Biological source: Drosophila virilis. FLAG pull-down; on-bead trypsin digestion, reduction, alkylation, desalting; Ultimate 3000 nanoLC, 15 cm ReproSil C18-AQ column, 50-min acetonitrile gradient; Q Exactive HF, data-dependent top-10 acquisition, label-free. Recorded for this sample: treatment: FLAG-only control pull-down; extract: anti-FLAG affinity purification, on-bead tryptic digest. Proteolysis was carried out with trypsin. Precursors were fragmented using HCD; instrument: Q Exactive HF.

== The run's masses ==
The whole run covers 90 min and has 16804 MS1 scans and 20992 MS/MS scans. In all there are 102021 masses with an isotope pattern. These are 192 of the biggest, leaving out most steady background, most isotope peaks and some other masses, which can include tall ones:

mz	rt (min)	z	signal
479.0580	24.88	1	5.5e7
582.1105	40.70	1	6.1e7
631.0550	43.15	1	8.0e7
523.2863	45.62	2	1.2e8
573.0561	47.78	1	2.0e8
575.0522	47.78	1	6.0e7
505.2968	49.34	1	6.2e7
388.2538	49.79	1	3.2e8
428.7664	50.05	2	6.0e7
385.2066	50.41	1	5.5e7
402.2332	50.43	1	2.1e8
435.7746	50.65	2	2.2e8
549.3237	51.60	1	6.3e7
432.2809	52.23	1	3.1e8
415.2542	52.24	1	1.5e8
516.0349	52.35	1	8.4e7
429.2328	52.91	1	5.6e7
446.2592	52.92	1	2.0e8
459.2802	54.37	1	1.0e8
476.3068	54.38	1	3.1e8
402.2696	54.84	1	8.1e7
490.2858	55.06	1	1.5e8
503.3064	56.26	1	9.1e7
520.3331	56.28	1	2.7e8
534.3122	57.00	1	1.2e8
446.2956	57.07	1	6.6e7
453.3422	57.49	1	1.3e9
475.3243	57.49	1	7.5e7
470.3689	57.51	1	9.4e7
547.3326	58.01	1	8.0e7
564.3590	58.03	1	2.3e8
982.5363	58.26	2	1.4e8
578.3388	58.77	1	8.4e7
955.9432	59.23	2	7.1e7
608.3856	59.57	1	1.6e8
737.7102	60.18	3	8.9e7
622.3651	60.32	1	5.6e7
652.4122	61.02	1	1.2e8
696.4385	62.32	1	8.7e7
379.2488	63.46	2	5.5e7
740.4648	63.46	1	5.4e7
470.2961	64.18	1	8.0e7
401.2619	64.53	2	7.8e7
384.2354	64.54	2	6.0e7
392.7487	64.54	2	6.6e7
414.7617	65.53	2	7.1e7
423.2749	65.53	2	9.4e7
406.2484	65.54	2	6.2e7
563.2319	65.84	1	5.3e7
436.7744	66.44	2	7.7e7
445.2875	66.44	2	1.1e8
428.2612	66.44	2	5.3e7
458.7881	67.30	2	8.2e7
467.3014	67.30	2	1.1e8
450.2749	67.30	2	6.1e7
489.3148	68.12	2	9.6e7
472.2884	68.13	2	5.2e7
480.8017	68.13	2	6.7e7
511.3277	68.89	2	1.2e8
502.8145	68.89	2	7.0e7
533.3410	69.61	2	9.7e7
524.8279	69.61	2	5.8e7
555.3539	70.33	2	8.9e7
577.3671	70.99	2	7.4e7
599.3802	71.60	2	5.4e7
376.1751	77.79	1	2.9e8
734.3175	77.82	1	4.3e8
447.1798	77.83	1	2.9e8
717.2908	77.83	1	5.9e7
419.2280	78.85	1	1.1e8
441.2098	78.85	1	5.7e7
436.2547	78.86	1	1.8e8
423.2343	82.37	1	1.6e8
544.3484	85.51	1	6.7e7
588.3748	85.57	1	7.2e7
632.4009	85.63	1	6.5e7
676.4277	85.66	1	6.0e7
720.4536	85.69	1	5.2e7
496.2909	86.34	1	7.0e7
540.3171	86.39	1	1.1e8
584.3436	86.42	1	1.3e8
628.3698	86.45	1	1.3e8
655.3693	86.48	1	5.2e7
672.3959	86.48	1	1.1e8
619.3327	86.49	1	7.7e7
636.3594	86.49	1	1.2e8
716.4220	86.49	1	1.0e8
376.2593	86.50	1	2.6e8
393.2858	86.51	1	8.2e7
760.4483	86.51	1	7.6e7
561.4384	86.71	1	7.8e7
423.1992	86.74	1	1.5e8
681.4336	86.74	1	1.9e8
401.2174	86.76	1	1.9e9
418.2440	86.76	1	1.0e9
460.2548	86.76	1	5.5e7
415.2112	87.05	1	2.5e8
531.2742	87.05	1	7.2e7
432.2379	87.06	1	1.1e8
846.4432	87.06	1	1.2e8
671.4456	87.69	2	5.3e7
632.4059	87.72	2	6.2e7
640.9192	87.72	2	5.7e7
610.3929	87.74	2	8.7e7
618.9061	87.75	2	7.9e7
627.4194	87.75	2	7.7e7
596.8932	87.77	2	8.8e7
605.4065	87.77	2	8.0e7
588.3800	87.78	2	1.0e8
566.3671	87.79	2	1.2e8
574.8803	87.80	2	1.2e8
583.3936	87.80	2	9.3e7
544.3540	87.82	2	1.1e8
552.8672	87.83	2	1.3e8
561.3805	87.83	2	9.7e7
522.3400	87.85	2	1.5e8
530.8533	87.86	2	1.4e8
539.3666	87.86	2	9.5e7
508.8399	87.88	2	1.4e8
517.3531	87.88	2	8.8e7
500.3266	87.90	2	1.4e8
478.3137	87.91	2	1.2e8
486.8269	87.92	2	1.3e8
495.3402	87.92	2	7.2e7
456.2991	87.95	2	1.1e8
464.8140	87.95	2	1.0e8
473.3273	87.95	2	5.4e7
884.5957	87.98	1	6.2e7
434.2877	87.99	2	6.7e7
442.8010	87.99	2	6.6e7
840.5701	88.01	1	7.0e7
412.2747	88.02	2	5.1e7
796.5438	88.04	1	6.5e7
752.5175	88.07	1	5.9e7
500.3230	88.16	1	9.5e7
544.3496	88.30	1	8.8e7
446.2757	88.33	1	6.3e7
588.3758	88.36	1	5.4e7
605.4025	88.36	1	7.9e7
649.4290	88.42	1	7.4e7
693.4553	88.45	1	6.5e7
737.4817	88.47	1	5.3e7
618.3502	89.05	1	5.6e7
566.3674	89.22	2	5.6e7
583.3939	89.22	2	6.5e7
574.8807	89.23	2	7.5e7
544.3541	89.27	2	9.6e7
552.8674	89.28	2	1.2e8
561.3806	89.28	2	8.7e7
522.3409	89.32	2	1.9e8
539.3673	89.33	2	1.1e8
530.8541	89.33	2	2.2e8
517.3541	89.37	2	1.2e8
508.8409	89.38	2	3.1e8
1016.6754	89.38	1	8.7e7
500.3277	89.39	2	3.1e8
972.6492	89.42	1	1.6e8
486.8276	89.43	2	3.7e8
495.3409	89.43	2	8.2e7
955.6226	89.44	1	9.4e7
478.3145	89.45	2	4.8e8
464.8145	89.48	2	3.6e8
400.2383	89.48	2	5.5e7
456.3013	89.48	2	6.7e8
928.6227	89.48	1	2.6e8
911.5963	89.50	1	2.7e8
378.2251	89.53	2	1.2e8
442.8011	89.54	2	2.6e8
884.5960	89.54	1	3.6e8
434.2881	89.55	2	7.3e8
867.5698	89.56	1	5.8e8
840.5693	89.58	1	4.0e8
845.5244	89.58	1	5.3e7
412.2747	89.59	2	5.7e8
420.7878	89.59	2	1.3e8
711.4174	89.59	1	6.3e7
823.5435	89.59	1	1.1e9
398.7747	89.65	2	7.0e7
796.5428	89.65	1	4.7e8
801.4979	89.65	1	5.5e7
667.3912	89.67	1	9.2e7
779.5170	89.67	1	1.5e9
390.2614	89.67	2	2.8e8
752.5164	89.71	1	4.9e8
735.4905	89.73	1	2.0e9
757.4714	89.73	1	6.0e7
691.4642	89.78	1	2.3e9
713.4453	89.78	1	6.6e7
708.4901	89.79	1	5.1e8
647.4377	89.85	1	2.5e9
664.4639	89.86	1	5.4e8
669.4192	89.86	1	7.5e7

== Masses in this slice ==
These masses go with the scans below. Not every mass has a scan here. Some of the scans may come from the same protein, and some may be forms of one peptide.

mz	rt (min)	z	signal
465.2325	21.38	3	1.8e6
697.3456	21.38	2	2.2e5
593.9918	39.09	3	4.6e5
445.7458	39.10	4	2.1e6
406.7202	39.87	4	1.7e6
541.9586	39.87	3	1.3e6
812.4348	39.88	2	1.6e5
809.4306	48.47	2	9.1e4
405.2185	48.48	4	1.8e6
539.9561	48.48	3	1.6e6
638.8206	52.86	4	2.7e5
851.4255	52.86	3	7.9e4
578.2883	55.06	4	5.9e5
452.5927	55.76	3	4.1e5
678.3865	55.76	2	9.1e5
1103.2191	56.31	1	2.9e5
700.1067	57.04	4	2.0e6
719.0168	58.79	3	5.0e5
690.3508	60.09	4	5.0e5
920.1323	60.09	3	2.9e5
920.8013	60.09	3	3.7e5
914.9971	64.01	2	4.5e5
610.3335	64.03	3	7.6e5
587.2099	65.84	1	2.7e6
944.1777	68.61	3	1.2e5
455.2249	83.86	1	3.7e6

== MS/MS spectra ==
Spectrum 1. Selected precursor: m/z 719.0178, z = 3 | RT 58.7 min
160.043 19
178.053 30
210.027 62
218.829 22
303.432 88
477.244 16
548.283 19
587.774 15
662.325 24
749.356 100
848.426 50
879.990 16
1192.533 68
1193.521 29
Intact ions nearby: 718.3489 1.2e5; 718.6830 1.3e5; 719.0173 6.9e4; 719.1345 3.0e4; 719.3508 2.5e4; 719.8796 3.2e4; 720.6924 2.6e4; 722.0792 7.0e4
Suggested sequence: DYRPMELETGLVSNASGSAR with an M+2 precursor (prob. 0.90)
Peak assignments:
477.24: y5
548.28: y6
662.33: y7
749.36: y8
848.43: y9
1192.53: b10

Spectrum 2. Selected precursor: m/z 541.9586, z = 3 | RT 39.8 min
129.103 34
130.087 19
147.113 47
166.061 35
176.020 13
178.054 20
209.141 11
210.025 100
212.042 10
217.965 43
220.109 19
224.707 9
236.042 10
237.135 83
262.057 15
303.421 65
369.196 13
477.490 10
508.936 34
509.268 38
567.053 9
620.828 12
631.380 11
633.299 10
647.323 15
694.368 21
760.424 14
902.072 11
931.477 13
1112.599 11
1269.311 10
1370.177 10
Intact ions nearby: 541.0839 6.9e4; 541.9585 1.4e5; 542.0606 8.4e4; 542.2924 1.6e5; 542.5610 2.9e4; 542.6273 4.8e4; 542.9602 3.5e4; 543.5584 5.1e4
Suggested sequence: VHFKNTHETAQAIK (prob. 0.90)
Peak assignments:
129.10: y1-H2O
130.09: y1-NH3
147.11: y1
209.14: a2
237.14: b2
508.94: y13^3+
509.27: y13^3+ M+1
620.83: y11^2+
631.38: y6
647.32: b11^2+
694.37: y12^2+
760.42: y7

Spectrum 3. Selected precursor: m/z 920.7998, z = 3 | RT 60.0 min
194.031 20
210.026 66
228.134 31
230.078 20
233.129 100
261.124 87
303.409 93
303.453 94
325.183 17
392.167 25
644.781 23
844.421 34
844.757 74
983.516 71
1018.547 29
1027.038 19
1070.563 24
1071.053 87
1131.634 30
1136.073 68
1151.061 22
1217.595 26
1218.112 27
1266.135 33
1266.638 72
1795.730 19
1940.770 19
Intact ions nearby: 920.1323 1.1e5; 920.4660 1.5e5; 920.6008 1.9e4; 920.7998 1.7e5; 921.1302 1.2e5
Suggested sequence: INPYMSSPC[Carbamidomethyl]HVEVILSEKEEVVAK with an M+2 precursor (prob. 0.90)
Peak assignments:
228.13: b2
325.18: b3
392.17: int PYM
844.42: y22^3+
844.76: y22^3+ M+1
983.52: y17^2+
1018.55: y9
1027.04: y18^2+
1070.56: y19^2+
1131.63: y10
1136.07: y20^2+
1217.60: y21^2+
1266.14: y22^2+
1266.64: y22^2+ M+1

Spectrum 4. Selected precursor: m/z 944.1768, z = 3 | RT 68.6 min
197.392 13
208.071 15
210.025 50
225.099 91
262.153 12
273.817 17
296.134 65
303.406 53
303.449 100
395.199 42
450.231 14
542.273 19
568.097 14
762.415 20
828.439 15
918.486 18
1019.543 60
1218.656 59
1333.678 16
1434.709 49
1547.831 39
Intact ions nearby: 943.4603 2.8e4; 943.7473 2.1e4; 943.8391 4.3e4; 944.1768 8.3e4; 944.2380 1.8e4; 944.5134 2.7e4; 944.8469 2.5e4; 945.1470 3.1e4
Suggested sequence: SHAVFSVVLTQILTDQATGVSGEKVSR with an M+1 precursor (prob. 0.90)
Peak assignments:
225.10: b2
262.15: y2
296.13: b3
395.20: b4
542.27: b5
762.42: y7
918.49: y9
1019.54: y10
1218.66: y12
1333.68: y13
1434.71: y14
1547.83: y15

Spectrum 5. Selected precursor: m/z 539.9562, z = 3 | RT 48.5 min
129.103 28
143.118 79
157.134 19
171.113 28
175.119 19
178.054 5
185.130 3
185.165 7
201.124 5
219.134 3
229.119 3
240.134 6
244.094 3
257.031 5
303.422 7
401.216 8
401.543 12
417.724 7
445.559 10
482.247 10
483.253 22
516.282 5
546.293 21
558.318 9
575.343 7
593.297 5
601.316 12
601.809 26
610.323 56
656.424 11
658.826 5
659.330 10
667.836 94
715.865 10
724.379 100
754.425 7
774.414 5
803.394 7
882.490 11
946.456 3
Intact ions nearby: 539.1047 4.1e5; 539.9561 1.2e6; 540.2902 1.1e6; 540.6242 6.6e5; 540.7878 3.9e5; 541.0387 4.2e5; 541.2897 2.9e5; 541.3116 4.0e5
Suggested sequence: AVIDQKEC[Carbamidomethyl]VPFRR (prob. 0.99)
Peak assignments:
143.12: a2
171.11: b2
175.12: y1
201.12: int ID-CO
229.12: int ID
244.09: int DQ
417.72: y6^2+
445.56: y10^3+
482.25: y7^2+
483.25: y11^3+
546.29: y8^2+
558.32: y4-NH3
575.34: y4
601.32: y9-H2O^2+
601.81: y9-NH3^2+
610.32: y9^2+
658.83: y10-H2O^2+
667.84: y10^2+
715.87: y11-NH3^2+
724.38: y11^2+
946.46: y7-NH3

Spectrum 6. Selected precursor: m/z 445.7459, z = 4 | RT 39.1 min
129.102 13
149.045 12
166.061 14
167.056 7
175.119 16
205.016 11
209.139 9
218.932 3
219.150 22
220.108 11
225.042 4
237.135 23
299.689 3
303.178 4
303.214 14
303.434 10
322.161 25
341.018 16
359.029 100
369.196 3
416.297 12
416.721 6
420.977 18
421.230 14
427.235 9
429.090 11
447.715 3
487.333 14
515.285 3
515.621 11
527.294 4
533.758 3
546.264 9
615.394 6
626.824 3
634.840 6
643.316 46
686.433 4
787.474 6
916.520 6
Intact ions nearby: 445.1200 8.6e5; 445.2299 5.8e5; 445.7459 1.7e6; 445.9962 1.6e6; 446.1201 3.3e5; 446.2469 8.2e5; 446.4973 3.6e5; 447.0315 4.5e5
Relative to scan 2, the neutral mass is about 156.10 Da heavier. Recurring here: scan 2's b2. Moved by the same mass: that scan's y1 to 303.21 (y2 here), y6 to 787.47 (y7 here), y7 to 916.52 (y8 here).
Suggested sequence: VHFKNTHETAQAIKR (prob. 0.99)
Peak assignments:
175.12: y1
209.14: a2
237.14: b2
299.69: y5-NH3^2+
303.21: y2
416.30: y3
420.98: y14^4+
421.23: y14^4+ M+1
487.33: y4
515.29: y13^3+
527.29: y9^2+
615.39: y5
634.84: y11^2+
686.43: y6
787.47: y7
916.52: y8

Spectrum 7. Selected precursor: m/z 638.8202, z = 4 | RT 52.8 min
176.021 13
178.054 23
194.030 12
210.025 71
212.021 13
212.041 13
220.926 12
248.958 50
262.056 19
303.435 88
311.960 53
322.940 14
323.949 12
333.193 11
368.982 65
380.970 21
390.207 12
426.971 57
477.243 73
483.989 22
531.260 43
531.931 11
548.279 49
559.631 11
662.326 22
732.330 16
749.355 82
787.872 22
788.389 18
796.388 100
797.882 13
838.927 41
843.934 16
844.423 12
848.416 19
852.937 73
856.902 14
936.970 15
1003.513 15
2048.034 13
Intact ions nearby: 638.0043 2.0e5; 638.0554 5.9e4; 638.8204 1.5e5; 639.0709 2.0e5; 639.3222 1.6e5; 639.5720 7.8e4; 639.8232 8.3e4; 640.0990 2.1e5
Suggested sequence: SRRDYRPMELETGLVSNASGSAR (prob. 0.90)
Peak assignments:
333.19: y3
390.21: y4
477.24: y5
531.26: b13^3+
548.28: y6
662.33: y7
732.33: y8-NH3
749.36: y8
787.87: b13-NH3^2+
796.39: b13^2+
843.93: b14-H2O^2+
844.42: b14-NH3^2+
848.42: y9
852.94: b14^2+
936.97: b16-H2O^2+

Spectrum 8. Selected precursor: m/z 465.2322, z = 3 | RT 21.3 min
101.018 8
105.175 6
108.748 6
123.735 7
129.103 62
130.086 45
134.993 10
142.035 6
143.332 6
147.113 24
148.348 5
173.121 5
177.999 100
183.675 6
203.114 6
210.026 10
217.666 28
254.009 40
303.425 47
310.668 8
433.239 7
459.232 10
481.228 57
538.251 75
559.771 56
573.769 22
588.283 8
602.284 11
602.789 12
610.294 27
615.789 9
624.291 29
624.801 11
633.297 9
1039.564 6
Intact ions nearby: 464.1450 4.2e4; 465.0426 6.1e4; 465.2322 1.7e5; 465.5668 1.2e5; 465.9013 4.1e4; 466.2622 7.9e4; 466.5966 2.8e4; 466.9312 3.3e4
Suggested sequence: GRYSREPDNATK (prob. 0.90)
Peak assignments:
129.10: y1-H2O
130.09: y1-NH3
147.11: y1
310.67: b5^2+
433.24: y4
459.23: precursor-H2O^3+
481.23: b8^2+
538.25: b9^2+
573.77: b10^2+
624.29: b11^2+

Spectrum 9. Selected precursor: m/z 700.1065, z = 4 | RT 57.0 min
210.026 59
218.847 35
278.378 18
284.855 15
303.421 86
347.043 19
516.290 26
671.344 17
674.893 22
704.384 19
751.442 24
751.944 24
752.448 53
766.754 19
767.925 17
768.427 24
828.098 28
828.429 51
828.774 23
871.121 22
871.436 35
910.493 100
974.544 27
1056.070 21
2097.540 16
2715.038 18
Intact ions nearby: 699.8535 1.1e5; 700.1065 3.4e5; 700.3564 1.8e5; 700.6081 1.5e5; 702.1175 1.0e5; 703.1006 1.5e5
Suggested sequence: NAEANADYKGLDADRLVVDHIQVNR with an M+1 precursor (prob. 0.85)
Peak assignments:
516.29: y4
671.34: y24^4+
674.89: y11^2+
704.38: y18^3+
767.93: y13^2+
768.43: y13^2+ M+1
828.10: y22^3+
828.43: y22^3+ M+1
871.12: y23^3+
910.49: y16^2+
974.54: y17^2+
1056.07: y18^2+

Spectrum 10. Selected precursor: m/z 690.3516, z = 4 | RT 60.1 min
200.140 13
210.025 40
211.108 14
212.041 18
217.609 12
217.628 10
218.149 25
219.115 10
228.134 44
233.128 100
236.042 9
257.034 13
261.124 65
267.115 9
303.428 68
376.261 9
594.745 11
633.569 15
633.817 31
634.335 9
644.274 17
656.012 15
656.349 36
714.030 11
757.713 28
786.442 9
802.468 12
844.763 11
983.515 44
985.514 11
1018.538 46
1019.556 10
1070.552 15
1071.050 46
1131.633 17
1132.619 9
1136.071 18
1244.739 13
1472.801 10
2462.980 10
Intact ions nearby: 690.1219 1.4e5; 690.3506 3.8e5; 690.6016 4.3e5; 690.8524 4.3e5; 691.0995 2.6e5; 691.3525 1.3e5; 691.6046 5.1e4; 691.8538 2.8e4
Suggested sequence: INPYMSSPC[Carbamidomethyl]HVEVILSEKEEVVAK (prob. 0.90)
Peak assignments:
200.14: a2
211.11: b2-NH3
218.15: y2
228.13: b2
633.57: y22^4+
633.82: y22^4+ M+1
656.01: y17^3+
656.35: y6-H2O
714.03: y19^3+
757.71: y20^3+
786.44: y14^2+
802.47: y7
983.52: y17^2+
1018.54: y9
1070.55: y19^2+
1131.63: y10
1136.07: y20^2+
1472.80: y13

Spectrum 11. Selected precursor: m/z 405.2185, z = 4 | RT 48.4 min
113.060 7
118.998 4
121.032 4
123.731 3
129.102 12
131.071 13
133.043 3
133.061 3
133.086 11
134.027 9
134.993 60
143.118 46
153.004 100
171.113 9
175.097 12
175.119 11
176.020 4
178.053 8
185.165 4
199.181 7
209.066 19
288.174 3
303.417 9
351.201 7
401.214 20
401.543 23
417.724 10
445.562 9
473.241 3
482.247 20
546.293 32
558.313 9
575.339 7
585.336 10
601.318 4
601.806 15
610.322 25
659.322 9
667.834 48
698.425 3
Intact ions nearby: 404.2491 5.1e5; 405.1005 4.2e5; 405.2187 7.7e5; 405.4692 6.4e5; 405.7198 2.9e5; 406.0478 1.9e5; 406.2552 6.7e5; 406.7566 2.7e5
Same neutral mass as scan 5, at another charge and at about the same time. Shared peaks include that scan's y1, y4, y6^2+, y7^2+, y8^2+, y9^2+, y10^2+ and y10^3+.
Suggested sequence: AVIDQKEC[Carbamidomethyl]VPFRR (prob. 0.99)
Peak assignments:
133.04: C(cam) immonium
143.12: a2
171.11: b2
175.12: y1
288.17: y4^2+
417.72: y6^2+
445.56: y10^3+
473.24: y7-H2O^2+
482.25: y7^2+
546.29: y8^2+
558.31: y4-NH3
575.34: y4
601.32: y9-H2O^2+
601.81: y9-NH3^2+
610.32: y9^2+
659.32: y10-NH3^2+
667.83: y10^2+

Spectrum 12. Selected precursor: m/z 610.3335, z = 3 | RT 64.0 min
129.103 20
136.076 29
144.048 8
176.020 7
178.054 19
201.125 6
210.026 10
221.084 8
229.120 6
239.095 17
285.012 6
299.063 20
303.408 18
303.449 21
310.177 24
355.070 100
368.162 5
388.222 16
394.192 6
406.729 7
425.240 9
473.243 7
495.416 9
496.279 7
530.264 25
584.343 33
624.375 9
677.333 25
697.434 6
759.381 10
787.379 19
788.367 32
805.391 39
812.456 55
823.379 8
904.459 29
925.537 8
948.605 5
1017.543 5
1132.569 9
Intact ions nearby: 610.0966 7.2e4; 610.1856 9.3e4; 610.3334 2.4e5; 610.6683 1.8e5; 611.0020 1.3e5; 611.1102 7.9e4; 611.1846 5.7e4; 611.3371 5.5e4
Suggested sequence: STKAPVIDLVQFGYYK (prob. 0.99)
Peak assignments:
129.10: y1-H2O
136.08: Y immonium
201.13: int ID-CO
229.12: int ID
310.18: y2
368.16: int FGY
388.22: b4
406.73: b8^2+
425.24: int PVID
473.24: y3
530.26: y4
584.34: b6
677.33: y5
697.43: b7
788.37: y6-NH3
805.39: y6
812.46: b8
904.46: y7
925.54: b9
1017.54: y8
1132.57: y9

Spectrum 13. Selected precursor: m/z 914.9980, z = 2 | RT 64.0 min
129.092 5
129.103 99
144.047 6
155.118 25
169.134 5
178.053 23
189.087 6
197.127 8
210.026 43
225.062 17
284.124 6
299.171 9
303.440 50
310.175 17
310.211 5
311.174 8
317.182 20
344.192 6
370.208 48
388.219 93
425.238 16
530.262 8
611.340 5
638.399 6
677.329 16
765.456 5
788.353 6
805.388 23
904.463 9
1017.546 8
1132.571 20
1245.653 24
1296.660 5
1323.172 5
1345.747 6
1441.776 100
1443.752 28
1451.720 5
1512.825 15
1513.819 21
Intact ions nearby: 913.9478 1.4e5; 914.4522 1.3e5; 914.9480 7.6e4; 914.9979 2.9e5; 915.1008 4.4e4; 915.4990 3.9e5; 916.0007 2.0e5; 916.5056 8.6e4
The same neutral mass as scan 12, in a different charge state and at about the same time. The peaks in common include scan 12's b4, y2, y4, y5, y6, y7, y8 and y9.
Suggested sequence: STKAPVIDLVQFGYYK (prob. 0.99)
Peak assignments:
129.10: y1-H2O
169.13: int PV-CO
189.09: b2
197.13: int PV
299.17: b3-H2O
310.18: y2
310.21: int PVI
317.18: b3
370.21: b4-H2O
388.22: b4
425.24: int PVID
530.26: y4
677.33: y5
788.35: y6-NH3
805.39: y6
904.46: y7
1017.55: y8
1132.57: y9
1245.65: y10
1441.78: y12
1512.83: y13
1513.82: y13 M+1

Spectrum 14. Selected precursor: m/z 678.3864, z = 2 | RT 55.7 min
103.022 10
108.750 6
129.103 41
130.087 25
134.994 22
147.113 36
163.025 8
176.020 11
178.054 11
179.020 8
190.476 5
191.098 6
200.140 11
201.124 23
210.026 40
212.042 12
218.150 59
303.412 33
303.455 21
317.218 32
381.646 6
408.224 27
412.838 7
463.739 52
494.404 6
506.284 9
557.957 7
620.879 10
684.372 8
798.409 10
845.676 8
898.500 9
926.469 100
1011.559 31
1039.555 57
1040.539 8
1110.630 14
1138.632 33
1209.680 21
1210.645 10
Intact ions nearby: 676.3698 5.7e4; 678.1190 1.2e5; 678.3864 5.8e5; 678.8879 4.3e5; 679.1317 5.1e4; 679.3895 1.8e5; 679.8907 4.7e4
Suggested sequence: DLDRIANQIVAK (prob. 0.99)
Peak assignments:
129.10: y1-H2O
130.09: y1-NH3
147.11: y1
200.14: y2-H2O
201.12: a2
218.15: y2
317.22: y3
463.74: b8^2+
620.88: y11^2+
684.37: b6
798.41: b7
926.47: b8
1011.56: a9
1039.56: b9
1110.63: y10-NH3
1138.63: b10
1209.68: b11

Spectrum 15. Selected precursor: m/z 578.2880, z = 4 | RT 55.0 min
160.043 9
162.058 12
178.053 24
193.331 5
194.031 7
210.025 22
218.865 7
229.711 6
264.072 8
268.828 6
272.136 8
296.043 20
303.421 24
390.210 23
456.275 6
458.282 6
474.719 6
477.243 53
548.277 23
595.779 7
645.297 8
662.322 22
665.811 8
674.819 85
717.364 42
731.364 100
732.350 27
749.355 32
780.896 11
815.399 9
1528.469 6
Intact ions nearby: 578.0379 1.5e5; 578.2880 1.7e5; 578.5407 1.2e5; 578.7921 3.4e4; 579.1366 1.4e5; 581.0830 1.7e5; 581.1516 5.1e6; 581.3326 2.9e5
Suggested sequence: RDYRPMELETGLVSNASGSAR with an M+1 precursor (prob. 0.99)
Peak assignments:
272.14: b2
390.21: y4
474.72: b7^2+
477.24: y5
548.28: y6
595.78: b9^2+
645.30: y7-NH3
662.32: y7
665.81: b11-H2O^2+
674.82: b11^2+
731.36: b12^2+
749.36: y8
780.90: b13^2+
815.40: b14-H2O^2+

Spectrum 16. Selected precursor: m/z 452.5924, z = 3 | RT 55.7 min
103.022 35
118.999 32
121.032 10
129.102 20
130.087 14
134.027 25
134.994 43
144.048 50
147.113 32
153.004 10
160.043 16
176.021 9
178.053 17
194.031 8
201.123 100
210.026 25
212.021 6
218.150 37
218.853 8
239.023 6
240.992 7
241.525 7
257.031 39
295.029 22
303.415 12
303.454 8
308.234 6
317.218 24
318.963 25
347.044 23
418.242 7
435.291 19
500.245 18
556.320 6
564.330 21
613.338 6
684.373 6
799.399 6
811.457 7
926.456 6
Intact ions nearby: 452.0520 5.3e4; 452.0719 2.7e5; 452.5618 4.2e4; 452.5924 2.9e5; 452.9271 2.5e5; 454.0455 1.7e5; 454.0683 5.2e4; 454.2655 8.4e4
The same neutral mass as scan 14, at another charge and at about the same time. Shared peaks include that scan's b6, y1, y2 and y3.
Suggested sequence: DLDRIANQIVAK (prob. 0.99)
Peak assignments:
129.10: y1-H2O
130.09: y1-NH3
147.11: y1
201.12: a2
218.15: y2
317.22: y3
500.25: b4
564.33: y10^2+
684.37: b6

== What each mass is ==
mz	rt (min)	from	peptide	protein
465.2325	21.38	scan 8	GRYSREPDNATK	Large ribosomal subunit protein uL22 (B4M6M3)
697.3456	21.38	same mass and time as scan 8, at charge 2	GRYSREPDNATK	Large ribosomal subunit protein uL22 (B4M6M3)
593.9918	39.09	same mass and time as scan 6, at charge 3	VHFKNTHETAQAIKR	Large ribosomal subunit protein uL22 (B4M6M3)
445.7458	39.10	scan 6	VHFKNTHETAQAIKR	Large ribosomal subunit protein uL22 (B4M6M3)
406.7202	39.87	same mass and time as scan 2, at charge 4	VHFKNTHETAQAIK	Large ribosomal subunit protein uL22 (B4M6M3)
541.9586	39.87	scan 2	VHFKNTHETAQAIK	Large ribosomal subunit protein uL22 (B4M6M3)
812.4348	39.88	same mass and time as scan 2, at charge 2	VHFKNTHETAQAIK	Large ribosomal subunit protein uL22 (B4M6M3)
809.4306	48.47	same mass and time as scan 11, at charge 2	AVIDQKEC[Carbamidomethyl]VPFRR	Large ribosomal subunit protein uL22 (B4M6M3)
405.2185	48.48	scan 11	AVIDQKEC[Carbamidomethyl]VPFRR	Large ribosomal subunit protein uL22 (B4M6M3)
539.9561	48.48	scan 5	AVIDQKEC[Carbamidomethyl]VPFRR	Large ribosomal subunit protein uL22 (B4M6M3)
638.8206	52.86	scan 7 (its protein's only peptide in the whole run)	SRRDYRPMELETGLVSNASGSAR	Ribosomal RNA-processing protein 42 (B4LL43) (rests on one peptide)
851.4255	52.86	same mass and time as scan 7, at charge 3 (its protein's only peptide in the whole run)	SRRDYRPMELETGLVSNASGSAR	Ribosomal RNA-processing protein 42 (B4LL43) (rests on one peptide)
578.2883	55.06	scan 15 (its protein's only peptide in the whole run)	RDYRPMELETGLVSNASGSAR with an M+1 precursor	Ribosomal RNA-processing protein 42 (B4LL43) (rests on one peptide)
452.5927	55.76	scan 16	DLDRIANQIVAK	40S ribosomal protein S19a (B4MAP9)
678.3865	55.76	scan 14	DLDRIANQIVAK	40S ribosomal protein S19a (B4MAP9)
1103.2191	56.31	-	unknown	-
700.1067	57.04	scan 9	NAEANADYKGLDADRLVVDHIQVNR with an M+1 precursor	Large ribosomal subunit protein uL22 (B4M6M3)
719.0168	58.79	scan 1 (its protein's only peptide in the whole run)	DYRPMELETGLVSNASGSAR with an M+2 precursor	Ribosomal RNA-processing protein 42 (B4LL43) (rests on one peptide)
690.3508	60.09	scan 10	INPYMSSPC[Carbamidomethyl]HVEVILSEKEEVVAK	Large ribosomal subunit protein uL22 (B4M6M3)
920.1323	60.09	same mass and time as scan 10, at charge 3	INPYMSSPC[Carbamidomethyl]HVEVILSEKEEVVAK	Large ribosomal subunit protein uL22 (B4M6M3)
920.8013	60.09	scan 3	INPYMSSPC[Carbamidomethyl]HVEVILSEKEEVVAK with an M+2 precursor	Large ribosomal subunit protein uL22 (B4M6M3)
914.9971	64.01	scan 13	STKAPVIDLVQFGYYK	Large ribosomal subunit protein uL15 (B4LT63)
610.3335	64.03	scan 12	STKAPVIDLVQFGYYK	Large ribosomal subunit protein uL15 (B4LT63)
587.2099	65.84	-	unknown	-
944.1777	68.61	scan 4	SHAVFSVVLTQILTDQATGVSGEKVSR with an M+1 precursor	Uncharacterized protein, isoform C (B4LP34)
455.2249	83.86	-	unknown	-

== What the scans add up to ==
- Scans 1, 7 and 15: 3 peptides of Ribosomal RNA-processing protein 42 (Dvir\GJ22278, B4LL43). These scans cover residues 28-50 of its 296 residues.
- Scans 2, 3, 5, 6, 8, 9, 10 and 11: 6 peptides of Large ribosomal subunit protein uL22 (Dvir\GJ16610, B4M6M3). These scans cover residues 2-13, 24-38, 50-62, 97-121 and 136-159 of its 186 residues.